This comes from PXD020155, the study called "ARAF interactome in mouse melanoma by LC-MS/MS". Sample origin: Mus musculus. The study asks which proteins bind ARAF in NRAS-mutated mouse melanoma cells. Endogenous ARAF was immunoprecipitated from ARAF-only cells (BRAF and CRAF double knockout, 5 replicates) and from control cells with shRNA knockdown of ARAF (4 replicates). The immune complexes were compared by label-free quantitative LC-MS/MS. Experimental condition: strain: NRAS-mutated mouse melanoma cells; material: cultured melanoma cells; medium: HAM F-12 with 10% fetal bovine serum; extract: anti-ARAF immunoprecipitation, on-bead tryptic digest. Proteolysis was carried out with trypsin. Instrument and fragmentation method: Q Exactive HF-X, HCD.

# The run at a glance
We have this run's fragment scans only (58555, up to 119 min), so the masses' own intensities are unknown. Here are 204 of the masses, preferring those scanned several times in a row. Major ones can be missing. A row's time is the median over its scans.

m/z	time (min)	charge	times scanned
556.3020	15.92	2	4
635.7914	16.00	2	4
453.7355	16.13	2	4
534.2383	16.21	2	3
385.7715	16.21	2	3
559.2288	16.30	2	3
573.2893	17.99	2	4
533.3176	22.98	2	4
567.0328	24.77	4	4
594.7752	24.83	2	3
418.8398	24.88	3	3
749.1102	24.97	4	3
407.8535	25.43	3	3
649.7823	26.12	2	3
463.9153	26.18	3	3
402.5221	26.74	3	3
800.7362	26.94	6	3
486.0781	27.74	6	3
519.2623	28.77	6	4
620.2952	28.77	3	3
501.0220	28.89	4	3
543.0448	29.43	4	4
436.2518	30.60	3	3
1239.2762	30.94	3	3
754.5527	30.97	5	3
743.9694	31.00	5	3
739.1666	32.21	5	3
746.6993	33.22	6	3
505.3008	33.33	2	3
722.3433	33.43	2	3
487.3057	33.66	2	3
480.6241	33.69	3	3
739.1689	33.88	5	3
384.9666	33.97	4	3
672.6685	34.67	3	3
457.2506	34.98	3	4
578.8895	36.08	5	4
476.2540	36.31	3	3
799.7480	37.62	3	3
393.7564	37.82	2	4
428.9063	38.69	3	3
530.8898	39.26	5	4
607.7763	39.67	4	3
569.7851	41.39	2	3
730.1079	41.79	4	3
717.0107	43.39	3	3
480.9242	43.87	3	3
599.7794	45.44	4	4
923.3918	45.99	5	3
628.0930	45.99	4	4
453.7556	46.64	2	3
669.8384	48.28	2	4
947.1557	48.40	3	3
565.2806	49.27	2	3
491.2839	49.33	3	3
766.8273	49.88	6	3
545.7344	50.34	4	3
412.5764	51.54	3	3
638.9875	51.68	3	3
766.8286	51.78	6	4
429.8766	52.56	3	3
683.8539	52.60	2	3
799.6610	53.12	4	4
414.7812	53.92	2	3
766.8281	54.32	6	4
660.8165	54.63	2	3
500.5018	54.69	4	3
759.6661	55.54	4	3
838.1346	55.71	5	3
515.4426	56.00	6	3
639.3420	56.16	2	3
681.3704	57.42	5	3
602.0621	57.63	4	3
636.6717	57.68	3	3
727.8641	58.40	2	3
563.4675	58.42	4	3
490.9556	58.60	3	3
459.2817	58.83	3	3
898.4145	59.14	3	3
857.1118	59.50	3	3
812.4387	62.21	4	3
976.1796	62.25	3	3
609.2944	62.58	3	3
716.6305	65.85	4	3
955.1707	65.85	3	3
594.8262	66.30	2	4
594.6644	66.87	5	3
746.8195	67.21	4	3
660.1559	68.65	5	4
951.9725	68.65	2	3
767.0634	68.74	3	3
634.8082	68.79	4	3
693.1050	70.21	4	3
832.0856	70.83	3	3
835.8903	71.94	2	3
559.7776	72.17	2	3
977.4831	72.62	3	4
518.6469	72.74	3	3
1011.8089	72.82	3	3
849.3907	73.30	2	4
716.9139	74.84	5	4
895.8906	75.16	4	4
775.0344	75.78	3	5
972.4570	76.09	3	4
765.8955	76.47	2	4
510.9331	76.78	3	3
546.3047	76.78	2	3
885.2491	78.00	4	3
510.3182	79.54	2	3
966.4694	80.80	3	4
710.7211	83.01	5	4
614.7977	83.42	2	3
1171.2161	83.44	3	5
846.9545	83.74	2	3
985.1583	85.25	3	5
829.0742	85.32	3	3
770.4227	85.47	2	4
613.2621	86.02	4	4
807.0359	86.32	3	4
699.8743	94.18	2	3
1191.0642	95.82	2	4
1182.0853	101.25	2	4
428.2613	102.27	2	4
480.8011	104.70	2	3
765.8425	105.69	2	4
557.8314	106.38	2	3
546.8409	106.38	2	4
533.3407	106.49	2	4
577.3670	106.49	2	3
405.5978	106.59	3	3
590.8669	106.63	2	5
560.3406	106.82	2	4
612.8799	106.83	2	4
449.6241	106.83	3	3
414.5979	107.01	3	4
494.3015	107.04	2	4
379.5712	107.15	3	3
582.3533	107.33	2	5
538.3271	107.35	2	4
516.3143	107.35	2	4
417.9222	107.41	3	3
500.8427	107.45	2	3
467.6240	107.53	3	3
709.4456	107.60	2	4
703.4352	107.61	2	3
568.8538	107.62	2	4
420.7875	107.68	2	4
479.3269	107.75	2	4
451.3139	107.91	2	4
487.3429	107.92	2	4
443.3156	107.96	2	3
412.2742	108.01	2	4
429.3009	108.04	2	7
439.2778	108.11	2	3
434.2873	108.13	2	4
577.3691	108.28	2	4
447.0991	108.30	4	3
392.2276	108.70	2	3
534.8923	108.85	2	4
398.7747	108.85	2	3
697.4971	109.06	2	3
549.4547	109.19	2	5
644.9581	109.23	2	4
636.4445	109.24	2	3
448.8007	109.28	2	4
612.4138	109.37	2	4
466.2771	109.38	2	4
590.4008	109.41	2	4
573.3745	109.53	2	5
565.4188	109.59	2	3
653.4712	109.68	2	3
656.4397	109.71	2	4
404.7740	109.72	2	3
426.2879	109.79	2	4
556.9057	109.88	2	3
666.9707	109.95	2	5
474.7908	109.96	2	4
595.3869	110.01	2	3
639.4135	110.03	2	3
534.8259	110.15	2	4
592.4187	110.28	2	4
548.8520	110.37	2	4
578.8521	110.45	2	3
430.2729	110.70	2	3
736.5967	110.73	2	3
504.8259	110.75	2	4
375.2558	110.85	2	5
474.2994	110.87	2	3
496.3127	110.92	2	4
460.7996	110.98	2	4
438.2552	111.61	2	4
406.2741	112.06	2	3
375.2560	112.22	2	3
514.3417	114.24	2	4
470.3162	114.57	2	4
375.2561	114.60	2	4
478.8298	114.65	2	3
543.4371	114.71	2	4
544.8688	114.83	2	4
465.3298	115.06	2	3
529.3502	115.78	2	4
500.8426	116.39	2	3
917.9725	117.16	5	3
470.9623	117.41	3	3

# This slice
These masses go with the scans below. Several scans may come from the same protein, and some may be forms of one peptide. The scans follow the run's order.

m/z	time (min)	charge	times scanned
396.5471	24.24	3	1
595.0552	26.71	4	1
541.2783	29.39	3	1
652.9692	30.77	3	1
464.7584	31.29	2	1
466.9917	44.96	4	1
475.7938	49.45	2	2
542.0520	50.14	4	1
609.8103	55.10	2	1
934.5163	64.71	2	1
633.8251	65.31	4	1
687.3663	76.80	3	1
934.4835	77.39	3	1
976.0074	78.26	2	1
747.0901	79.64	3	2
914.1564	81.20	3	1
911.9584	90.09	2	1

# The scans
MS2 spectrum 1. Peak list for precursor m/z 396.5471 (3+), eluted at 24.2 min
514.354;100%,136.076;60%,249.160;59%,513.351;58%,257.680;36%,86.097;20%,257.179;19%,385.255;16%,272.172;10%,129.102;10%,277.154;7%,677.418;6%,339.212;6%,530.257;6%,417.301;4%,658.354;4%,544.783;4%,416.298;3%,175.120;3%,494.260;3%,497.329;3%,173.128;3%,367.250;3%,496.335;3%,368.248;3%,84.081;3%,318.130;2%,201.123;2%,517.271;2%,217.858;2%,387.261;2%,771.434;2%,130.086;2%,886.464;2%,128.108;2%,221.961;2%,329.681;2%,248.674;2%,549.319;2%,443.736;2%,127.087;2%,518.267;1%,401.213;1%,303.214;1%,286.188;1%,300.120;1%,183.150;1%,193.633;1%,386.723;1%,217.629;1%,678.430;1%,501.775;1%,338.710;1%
Suggested sequence: VTTDLKEEPR - good
Assignments: y1 (175.12) | y2 (272.17) | y3 (401.21) | y4 (530.26) | y5 (658.35) | y5++ (329.68) | y6 (771.43) | y7 (886.46) | y7++ (443.74) | y8++ (494.26) | y9++ (544.78) | b2 (201.12) | a2 (173.13) | imm. K-NH3 (84.08) | imm. L/I (86.10)

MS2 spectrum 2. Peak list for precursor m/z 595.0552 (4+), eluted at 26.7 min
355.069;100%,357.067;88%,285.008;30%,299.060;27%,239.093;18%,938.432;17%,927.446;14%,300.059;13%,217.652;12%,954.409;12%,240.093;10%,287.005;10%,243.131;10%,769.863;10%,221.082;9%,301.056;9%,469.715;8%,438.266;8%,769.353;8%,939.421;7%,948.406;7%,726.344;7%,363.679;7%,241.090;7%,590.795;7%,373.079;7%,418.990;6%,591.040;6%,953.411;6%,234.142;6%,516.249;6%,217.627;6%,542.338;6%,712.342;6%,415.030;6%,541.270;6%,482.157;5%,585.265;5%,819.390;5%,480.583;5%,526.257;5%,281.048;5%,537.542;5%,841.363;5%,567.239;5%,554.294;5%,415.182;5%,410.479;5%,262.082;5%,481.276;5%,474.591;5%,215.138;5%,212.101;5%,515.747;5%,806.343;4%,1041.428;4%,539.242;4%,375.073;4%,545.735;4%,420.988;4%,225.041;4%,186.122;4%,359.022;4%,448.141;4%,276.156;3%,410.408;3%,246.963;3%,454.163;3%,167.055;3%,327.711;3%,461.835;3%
Suggested sequence: DDNHIPHLKQKLPDGQHQEK - good
Assignments: y2 (276.16) | y4 (541.27) | y6 (726.34) | y6++ (363.68) | y7 (841.36) | y8 (938.43) | y8++ (469.72) | y9++ (526.26) | y18++++ (537.54) | b4 (482.16) | b7++ (415.18) | a4 (454.16) | parent-NH3++++ (590.80) | parent-NH3++++ M+1 (591.04)

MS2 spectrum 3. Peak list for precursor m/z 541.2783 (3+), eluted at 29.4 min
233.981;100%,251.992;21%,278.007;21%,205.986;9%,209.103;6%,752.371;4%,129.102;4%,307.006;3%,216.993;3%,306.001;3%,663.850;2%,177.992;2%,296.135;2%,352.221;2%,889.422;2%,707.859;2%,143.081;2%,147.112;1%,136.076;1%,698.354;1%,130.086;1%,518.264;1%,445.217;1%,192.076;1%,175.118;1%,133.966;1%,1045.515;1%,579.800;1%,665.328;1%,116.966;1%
Suggested sequence: AHSPALGVHSFSGAQR - good
Assignments: y1 (175.12) | y5 (518.26) | y6 (665.33) | y7 (752.37) | y8 (889.42) | y8++ (445.22) | y10 (1045.52) | y11++ (579.80) | y13++ (663.85) | b2 (209.10) | b3 (296.14) | y14-H2O++ (698.35)

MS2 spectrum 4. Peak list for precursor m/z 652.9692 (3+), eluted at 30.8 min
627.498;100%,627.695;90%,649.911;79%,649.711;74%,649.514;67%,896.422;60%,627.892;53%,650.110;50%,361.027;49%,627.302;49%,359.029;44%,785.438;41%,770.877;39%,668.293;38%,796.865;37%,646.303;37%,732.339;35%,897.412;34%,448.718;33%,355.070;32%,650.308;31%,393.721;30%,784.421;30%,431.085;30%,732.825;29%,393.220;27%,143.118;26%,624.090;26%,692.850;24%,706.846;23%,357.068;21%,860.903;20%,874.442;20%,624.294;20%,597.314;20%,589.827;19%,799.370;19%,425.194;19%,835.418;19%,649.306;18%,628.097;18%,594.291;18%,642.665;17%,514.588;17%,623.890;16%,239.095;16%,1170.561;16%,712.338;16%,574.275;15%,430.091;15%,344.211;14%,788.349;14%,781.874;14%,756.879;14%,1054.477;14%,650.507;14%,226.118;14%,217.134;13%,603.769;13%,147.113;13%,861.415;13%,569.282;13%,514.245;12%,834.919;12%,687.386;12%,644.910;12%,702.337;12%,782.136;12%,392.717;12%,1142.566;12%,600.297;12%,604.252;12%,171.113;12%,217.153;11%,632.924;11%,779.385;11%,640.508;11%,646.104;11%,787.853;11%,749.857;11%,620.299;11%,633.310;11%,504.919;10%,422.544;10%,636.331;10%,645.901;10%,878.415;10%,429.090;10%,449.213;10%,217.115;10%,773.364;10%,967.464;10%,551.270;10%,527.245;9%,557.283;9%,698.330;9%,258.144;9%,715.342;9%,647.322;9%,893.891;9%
Suggested sequence: GLGEDQSTTTAPSN(+0.98)GVEHR - good
Assignments: y5 (597.31) | y6 (712.34) | y7 (799.37) | y8 (896.42) | y8++ (448.72) | y9 (967.46) | y17++ (893.89) | b2 (171.11) | b8 (788.35) | y8-H2O (878.42) | y12-NH3++ (627.30) | a2 (143.12)

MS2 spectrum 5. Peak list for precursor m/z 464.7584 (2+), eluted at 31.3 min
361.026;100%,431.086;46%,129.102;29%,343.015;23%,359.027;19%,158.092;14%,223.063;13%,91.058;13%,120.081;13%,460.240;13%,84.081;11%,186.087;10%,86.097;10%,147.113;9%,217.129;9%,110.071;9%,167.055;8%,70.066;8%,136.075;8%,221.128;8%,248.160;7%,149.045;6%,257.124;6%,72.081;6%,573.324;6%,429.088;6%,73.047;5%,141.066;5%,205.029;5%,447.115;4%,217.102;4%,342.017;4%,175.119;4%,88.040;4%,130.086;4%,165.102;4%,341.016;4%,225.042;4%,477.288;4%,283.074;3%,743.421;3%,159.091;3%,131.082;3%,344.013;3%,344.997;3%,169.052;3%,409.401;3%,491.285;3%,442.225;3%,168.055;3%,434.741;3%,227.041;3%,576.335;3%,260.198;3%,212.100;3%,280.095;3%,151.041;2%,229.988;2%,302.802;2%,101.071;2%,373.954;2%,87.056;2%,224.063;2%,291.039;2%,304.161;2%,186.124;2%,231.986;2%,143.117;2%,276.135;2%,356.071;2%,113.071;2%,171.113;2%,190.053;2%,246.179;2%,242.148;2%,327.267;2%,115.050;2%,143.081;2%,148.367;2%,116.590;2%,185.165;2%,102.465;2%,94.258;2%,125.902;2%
Suggested sequence: NAAVLPDTK - firm
Assignments: y1 (147.11) | y2 (248.16) | y4 (460.24) | y5 (573.32) | y7 (743.42) | b2 (186.09) | b3 (257.12) | y1-H2O (129.10) | y1-NH3 (130.09) | y4-H2O (442.23) | a1 (87.06) | a2 (158.09) | imm. P (70.07) | imm. V (72.08) | imm. K-NH3 (84.08) | imm. L/I (86.10) | imm. D (88.04)

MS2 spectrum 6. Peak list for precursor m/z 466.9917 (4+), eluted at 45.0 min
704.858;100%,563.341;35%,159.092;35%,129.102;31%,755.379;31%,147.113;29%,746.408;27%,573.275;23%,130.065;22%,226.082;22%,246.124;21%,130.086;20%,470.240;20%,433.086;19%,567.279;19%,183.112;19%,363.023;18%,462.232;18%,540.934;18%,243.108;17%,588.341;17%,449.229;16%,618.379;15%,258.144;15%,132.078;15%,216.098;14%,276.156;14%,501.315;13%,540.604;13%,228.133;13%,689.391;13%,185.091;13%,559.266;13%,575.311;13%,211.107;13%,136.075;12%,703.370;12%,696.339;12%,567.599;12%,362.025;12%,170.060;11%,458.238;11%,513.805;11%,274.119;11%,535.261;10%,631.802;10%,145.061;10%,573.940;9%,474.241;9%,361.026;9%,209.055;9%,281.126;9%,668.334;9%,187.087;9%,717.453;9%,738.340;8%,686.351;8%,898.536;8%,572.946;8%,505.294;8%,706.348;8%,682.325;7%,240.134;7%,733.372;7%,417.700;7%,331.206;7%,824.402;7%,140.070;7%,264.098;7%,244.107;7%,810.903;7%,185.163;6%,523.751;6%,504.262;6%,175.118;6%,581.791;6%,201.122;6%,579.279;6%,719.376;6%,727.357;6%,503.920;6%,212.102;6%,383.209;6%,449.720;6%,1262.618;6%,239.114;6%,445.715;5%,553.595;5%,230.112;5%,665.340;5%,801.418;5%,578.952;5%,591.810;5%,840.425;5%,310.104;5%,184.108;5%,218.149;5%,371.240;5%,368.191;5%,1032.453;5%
Suggested sequence: LNQTPERWHQLWEK - firm
Assignments: y1 (147.11) | y2 (276.16) | y3 (462.23) | y4 (575.31) | y5 (703.37) | y6 (840.43) | y8++ (591.81) | y10++ (704.86) | y10+++ (470.24) | y11++ (755.38) | y11+++ (503.92) | b2 (228.13) | b9++ (581.79) | y1-H2O (129.10) | y1-NH3 (130.09) | y2-H2O (258.14) | y5-NH3 (686.35) | y10-NH3++ (696.34) | y12-NH3++ (810.90) | b2-NH3 (211.11) | b8-H2O++ (504.26) | b9-NH3++ (573.28) | imm. W (159.09)

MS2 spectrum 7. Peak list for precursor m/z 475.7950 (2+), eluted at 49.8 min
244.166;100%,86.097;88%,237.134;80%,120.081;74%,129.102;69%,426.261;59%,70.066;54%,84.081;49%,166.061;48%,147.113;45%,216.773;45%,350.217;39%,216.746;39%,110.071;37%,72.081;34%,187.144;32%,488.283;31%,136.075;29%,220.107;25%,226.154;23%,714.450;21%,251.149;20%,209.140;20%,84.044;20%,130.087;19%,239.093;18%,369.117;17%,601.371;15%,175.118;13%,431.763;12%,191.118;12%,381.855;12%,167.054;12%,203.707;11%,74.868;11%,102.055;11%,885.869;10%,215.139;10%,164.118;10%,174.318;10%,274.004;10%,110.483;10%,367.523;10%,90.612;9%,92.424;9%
Suggested sequence: VHILPFPK - firm
Assignments: y1 (147.11) | y2 (244.17) | y4 (488.28) | y5 (601.37) | y6 (714.45) | y7++ (426.26) | b2 (237.13) | b3 (350.22) | y1-H2O (129.10) | y1-NH3 (130.09) | y2-H2O (226.15) | a2 (209.14) | internal HI (251.15) | imm. P (70.07) | imm. V (72.08) | imm. K-NH3 (84.08) | imm. L/I (86.10) | imm. H (110.07) | imm. F (120.08)

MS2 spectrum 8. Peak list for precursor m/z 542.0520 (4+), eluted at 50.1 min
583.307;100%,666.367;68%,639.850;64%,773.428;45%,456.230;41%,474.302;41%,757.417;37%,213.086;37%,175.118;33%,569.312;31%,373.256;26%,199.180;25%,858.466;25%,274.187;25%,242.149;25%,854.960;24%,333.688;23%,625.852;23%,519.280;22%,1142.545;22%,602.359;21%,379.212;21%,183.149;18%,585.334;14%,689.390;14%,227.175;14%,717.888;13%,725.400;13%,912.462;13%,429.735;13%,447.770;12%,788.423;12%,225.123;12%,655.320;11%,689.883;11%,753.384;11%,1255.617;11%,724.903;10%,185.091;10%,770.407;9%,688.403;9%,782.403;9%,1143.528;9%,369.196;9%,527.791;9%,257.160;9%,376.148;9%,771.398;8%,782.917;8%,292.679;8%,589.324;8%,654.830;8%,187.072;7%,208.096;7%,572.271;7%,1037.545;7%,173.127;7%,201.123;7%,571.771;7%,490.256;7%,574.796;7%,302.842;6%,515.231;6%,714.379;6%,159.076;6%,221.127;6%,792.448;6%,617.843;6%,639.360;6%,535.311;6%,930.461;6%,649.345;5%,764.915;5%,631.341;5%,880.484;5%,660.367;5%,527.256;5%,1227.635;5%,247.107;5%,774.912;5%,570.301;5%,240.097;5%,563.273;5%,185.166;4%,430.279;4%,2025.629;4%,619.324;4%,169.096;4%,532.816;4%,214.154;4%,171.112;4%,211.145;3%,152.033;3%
Suggested sequence: ILFRGTPHDQLVGEQTVVR - firm
Assignments: y1 (175.12) | y2 (274.19) | y3 (373.26) | y4 (474.30) | y5 (602.36) | y7 (788.42) | b2 (227.18) | b6 (688.40) | b9 (1037.55) | b9++ (519.28) | b10++ (583.31) | b11++ (639.85) | b12++ (689.39) | b13++ (717.89) | b14++ (782.40) | b17+++ (631.34) | y2-NH3 (257.16) | y5-NH3 (585.33) | y5-H2O++ (292.68) | y6-NH3 (714.38) | y7-H2O (770.41) | y7-NH3 (771.40) | b10-NH3++ (574.80) | a2 (199.18)
Probably co-isolated: IQPDYPPERSSLIPISGHR, charge 4, m/z 541.29; its peaks: b2 (242.15) | y3 (369.20) | y4 (456.23) | y5 (569.31) | y6 (666.37)

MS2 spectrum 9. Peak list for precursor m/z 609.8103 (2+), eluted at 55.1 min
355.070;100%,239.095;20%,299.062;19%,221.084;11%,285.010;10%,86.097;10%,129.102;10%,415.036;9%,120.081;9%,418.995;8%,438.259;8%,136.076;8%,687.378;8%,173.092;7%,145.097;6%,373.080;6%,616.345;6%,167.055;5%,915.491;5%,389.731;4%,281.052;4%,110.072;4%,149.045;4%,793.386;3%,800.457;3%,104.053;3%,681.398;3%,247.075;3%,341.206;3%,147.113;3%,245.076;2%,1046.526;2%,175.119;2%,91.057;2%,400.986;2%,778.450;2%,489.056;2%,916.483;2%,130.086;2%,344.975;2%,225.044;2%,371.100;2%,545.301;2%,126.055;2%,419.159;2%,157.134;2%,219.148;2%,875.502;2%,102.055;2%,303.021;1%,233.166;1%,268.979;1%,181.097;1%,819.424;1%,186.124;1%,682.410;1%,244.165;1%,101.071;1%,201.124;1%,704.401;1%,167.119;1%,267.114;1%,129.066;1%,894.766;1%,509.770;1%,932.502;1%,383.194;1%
Suggested sequence: TAMDLAAEQLR - firm
Assignments: y1 (175.12) | y4 (545.30) | y5 (616.35) | y6 (687.38) | y7 (800.46) | y8 (915.49) | y9 (1046.53) | b2 (173.09) | b4 (419.16) | a2 (145.10) | imm. L/I (86.10) | imm. Q (101.07) | imm. E (102.06) | imm. M (104.05)

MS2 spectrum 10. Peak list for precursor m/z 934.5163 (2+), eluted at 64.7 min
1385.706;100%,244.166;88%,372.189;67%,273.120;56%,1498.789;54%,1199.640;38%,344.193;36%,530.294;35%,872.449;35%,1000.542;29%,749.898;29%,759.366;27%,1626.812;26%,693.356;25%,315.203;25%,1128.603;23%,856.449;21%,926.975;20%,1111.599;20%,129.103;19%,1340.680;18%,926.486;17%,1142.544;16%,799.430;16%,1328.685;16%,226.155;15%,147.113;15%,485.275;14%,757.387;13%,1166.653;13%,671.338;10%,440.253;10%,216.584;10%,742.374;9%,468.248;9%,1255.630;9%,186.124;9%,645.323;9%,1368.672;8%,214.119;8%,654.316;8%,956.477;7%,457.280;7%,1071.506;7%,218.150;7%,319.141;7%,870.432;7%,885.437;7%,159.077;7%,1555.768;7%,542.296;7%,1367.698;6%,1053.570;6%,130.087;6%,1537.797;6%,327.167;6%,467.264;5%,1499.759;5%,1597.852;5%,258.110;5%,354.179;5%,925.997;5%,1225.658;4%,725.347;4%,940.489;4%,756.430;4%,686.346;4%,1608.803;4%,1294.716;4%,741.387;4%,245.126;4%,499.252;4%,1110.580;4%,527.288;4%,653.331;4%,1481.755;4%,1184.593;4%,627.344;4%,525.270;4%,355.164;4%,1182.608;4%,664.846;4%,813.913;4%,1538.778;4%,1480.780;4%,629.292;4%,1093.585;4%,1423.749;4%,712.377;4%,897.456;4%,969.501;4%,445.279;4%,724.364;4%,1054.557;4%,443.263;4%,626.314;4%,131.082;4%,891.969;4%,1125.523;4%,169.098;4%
Suggested sequence: INEARVQELIQENLAK - good
Assignments: y1 (147.11) | y2 (218.15) | y4 (445.28) | y13++ (756.43) | b8 (940.49) | b9 (1053.57) | b9++ (527.29) | b10 (1166.65) | b11 (1294.72) | b12 (1423.75) | b12++ (712.38) | b13 (1537.80) | y1-H2O (129.10) | y1-NH3 (130.09) | parent-NH3++ (926.00)

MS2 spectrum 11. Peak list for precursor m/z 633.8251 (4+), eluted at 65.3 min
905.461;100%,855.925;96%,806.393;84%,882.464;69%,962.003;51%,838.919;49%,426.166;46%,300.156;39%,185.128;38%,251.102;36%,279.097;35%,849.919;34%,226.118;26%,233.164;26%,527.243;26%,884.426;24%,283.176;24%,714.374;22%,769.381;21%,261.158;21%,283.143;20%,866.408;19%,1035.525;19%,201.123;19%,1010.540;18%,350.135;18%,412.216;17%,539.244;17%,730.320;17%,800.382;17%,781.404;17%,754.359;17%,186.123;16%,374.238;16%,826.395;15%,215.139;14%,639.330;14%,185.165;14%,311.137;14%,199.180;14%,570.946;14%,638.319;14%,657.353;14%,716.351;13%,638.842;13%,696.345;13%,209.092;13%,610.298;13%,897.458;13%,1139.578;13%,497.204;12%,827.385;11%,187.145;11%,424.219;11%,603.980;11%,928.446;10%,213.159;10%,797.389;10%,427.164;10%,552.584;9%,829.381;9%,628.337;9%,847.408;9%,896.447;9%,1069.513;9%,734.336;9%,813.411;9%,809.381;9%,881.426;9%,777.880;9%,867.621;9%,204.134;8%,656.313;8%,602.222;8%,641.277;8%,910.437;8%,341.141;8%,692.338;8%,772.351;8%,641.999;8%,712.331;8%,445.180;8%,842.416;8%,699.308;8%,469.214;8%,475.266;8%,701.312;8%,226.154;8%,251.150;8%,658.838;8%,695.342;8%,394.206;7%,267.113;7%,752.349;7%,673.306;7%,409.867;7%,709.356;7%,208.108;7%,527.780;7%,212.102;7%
Suggested sequence: LADYFIVVGYDHEKPAGPGEGLGK - firm
Assignments: y2 (204.13) | y4 (374.24) | y7 (657.35) | y8 (714.37) | y10 (882.46) | y13++ (638.84) | y14++ (696.35) | y15++ (777.88) | y16++ (806.39) | y17++ (855.93) | y17+++ (570.95) | y18++ (905.46) | y18+++ (603.98) | y19++ (962.00) | y20++ (1035.53) | b2 (185.13) | b3 (300.16) | b5 (610.30) | y2-H2O (186.12) | y15-NH3++ (769.38) | y16-H2O++ (797.39) | y17-NH3++ (847.41) | y18-H2O++ (896.45) | internal GPG (212.10) | internal PAG (226.12) | internal ADY (350.14) | internal YFI (424.22) | internal DYF (426.17) | internal ADYF (497.20)

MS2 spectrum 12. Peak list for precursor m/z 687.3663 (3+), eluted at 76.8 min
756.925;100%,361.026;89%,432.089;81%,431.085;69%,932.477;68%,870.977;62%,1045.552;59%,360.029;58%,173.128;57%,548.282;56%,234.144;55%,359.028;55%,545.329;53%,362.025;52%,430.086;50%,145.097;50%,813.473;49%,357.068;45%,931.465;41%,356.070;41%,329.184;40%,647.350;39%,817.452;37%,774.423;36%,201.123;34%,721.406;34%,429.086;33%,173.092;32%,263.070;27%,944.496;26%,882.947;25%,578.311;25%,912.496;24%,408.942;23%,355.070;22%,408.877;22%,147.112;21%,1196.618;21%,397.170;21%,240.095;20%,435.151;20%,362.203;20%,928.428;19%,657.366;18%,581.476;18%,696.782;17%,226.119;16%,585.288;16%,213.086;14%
Suggested sequence: TAM(+15.99)DLAAEQLRLWPTLSK - good
Assignments: y1 (147.11) | y2 (234.14) | y5 (545.33) | y12++ (721.41) | y13++ (756.93) | y14++ (813.47) | y15++ (870.98) | y16++ (944.50) | b2 (173.09) | b4 (435.15) | y16-CH4SO++ (912.50) | a2 (145.10)

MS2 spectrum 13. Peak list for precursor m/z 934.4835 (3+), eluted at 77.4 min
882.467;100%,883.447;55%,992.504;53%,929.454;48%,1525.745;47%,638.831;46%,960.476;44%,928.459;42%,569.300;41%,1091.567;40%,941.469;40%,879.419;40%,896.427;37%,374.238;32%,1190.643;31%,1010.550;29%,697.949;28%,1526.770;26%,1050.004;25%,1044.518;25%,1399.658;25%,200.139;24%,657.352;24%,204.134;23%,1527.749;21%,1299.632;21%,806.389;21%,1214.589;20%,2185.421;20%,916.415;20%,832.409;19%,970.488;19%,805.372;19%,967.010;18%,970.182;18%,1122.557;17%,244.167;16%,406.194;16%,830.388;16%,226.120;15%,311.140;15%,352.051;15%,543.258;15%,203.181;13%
Against scan 11, this peptide measures about 269.16 Da heavier. The peaks in common include scan 11's y2, y4, y7, y10, y13++ and y16++. Moved by the same mass: that scan's b3 to 569.30 (b5 here).
Suggested sequence: (+42.01)-ARLADYFIVVGYDHEKPAGPGEGLGK - good
Assignments: y2 (204.13) | y4 (374.24) | y7 (657.35) | y10 (882.47) | y11 (1010.55) | y13++ (638.83) | y16++ (806.39) | b5 (569.30) | b7 (879.42) | b8 (992.50) | b9 (1091.57) | b10 (1190.64) | b13 (1525.75) | b15++ (896.43) | b16++ (960.48) | b18++ (1044.52) | b22++ (1214.59) | b24++ (1299.63) | y12-NH3 (1122.56) | parent-H2O+++ (928.46)

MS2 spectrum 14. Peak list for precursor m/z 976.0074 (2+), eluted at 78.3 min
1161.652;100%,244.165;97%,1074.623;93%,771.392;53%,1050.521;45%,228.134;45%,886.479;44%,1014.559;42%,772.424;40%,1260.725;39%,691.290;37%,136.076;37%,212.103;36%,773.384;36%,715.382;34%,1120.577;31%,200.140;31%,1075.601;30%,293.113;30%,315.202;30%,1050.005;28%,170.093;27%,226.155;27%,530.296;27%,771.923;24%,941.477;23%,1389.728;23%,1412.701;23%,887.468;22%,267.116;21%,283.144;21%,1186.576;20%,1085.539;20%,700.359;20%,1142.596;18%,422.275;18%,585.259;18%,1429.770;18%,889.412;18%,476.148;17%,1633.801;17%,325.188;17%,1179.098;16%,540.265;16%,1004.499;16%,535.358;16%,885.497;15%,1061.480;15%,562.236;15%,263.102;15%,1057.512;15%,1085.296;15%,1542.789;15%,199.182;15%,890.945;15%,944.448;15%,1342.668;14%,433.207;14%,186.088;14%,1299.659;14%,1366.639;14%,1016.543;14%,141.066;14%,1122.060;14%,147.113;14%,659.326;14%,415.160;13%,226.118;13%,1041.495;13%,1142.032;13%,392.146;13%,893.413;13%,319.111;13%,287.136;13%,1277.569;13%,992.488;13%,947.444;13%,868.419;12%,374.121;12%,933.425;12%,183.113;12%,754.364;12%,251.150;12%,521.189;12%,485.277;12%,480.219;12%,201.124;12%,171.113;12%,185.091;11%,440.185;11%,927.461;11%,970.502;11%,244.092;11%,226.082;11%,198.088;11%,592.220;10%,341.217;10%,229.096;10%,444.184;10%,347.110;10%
Suggested sequence: VAFDEEVSPEVVDIFKK - firm
Assignments: y1 (147.11) | y3 (422.28) | y4 (535.36) | y9 (1074.62) | y10 (1161.65) | y11 (1260.73) | y14 (1633.80) | y15++ (890.95) | b2 (171.11) | b4 (433.21) | b6 (691.29)

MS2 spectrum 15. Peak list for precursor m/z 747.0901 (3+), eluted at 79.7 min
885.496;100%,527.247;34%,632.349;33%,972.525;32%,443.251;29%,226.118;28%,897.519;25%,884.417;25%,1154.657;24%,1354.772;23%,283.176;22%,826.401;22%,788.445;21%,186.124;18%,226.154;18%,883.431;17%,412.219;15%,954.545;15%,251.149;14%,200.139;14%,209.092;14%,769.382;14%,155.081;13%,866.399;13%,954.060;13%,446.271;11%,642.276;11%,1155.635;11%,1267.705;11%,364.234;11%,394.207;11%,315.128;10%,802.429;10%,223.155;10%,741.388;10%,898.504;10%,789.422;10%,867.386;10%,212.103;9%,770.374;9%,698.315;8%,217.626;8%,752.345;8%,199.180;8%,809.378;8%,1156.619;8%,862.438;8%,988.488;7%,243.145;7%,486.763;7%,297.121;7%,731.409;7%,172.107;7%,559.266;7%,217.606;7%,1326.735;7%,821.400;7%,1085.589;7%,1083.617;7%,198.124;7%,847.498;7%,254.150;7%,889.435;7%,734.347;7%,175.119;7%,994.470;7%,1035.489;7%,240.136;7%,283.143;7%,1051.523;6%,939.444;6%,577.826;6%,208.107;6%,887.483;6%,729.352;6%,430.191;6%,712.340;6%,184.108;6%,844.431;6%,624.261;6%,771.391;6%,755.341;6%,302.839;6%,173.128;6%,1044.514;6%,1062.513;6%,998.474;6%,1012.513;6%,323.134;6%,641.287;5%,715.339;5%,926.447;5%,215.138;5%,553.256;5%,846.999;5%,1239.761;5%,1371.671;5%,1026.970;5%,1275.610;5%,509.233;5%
Suggested sequence: GSSTLTVRPALALSPGVWASLR - firm
Assignments: y1 (175.12) | y4 (446.27) | y5 (632.35) | y6 (731.41) | y7 (788.45) | y8 (885.50) | y8++ (443.25) | y9 (972.53) | y9++ (486.76) | y10 (1085.59) | y16++ (847.00) | y17++ (897.52) | y18++ (954.06) | b8 (802.43) | b11 (1083.62) | b12 (1154.66) | b12++ (577.83) | b14 (1354.77) | b4-H2O (315.13) | internal PGV (254.15) | y16++ M+1 (847.50)

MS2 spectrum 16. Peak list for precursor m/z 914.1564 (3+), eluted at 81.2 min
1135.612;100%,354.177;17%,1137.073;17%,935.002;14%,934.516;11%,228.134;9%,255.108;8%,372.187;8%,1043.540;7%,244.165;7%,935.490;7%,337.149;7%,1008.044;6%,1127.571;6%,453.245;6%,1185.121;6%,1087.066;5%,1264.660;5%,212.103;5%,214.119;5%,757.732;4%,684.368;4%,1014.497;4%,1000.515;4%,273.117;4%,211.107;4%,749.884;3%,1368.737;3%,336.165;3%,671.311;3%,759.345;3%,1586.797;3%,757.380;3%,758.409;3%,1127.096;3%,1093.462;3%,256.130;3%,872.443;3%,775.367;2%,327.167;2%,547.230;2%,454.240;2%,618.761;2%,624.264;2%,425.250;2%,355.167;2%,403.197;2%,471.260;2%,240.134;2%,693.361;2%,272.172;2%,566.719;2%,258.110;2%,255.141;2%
Suggested sequence: VNGTVPSAFPNLYQLALRDQAGGVPR - good
Assignments: y2 (272.17) | y7 (684.37) | y17++ (934.52) | y18++ (1008.04) | y20++ (1087.07) | y21++ (1135.61) | y22++ (1185.12) | b2 (214.12) | b4 (372.19) | b5 (471.26) | y2-NH3 (255.14) | y21-NH3++ (1127.10) | b4-H2O (354.18) | b4-NH3 (355.17) | b5-H2O (453.25) | internal PN (212.10) | internal NL (228.13) | internal NGT-H2O (255.11) | internal PSA (256.13) | internal NGT (273.12) | internal PSAF (403.20)

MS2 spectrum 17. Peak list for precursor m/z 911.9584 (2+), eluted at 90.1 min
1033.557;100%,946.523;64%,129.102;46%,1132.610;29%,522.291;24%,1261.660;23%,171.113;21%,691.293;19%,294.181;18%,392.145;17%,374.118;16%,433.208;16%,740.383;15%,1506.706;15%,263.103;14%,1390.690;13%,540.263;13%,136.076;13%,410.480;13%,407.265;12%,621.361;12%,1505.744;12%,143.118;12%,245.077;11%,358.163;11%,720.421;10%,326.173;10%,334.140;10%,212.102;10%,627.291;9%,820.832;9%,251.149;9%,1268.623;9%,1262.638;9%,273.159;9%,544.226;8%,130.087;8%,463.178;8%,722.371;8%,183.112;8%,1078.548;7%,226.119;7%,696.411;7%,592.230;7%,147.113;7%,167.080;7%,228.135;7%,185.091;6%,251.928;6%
Against scan 14, this peptide measures about 128.10 Da lighter. Shared peaks include that scan's b2, b4, b6 and y1. Shifted by that mass: that scan's y3 to 294.18 (y2 here), y4 to 407.27 (y3 here), y9 to 946.52 (y8 here), y10 to 1033.56 (y9 here).
Suggested sequence: VAFDEEVSPEVVDIFK - firm
Assignments: y1 (147.11) | y2 (294.18) | y3 (407.27) | y4 (522.29) | y5 (621.36) | y8 (946.52) | y9 (1033.56) | y11 (1261.66) | y13 (1505.74) | b2 (171.11) | b4 (433.21) | b6 (691.29) | y1-H2O (129.10) | y1-NH3 (130.09) | a2 (143.12) | internal SP-H2O (167.08) | internal SP (185.09) | internal DE (245.08) | internal FD (263.10) | internal PEV (326.17) | internal AFD (334.14) | internal EEV (358.16) | internal DEE (374.12) | internal FDE (392.15) | internal PEVVD (540.26)

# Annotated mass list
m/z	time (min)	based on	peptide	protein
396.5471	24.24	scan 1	VTTDLKEEPR	Sbf2
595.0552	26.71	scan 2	DDNHIPHLKQKLPDGQHQEK	Sbf2
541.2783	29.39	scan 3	AHSPALGVHSFSGAQR	Anapc1
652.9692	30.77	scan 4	GLGEDQSTTTAPSN(+0.98)GVEHR	Sbf2
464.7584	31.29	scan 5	NAAVLPDTK	Mageb1
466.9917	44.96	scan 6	LNQTPERWHQLWEK	Sbf2
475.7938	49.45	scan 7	VHILPFPK	Sbf2
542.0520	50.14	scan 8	ILFRGTPHDQLVGEQTVVR	Sbf2
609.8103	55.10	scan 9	TAMDLAAEQLR	Sbf2
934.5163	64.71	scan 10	INEARVQELIQENLAK	Sbf2
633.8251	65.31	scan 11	LADYFIVVGYDHEKPAGPGEGLGK	Sbf2
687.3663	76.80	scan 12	TAM(+15.99)DLAAEQLRLWPTLSK	Sbf2
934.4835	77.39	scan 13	(+42.01)-ARLADYFIVVGYDHEKPAGPGEGLGK	Sbf2
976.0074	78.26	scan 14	VAFDEEVSPEVVDIFKK	Sbf2
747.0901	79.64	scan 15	GSSTLTVRPALALSPGVWASLR	a variant or close relative of Sbf2
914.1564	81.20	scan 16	VNGTVPSAFPNLYQLALRDQAGGVPR	Mageb1
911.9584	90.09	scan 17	VAFDEEVSPEVVDIFK	Sbf2

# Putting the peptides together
- Scans 1, 2, 4, 6, 7, 8, 9, 10, 11, 12, 13, 14, 15 and 17: 14 peptides of Myotubularin-related protein 13 (Sbf2, E9PXF8) or of its close relatives.
- Scans 5 and 16: 2 peptides of MAGE family member B1 (Mageb1, Q60761). These scans cover residues 125-133 and 335-360 of its 380 residues.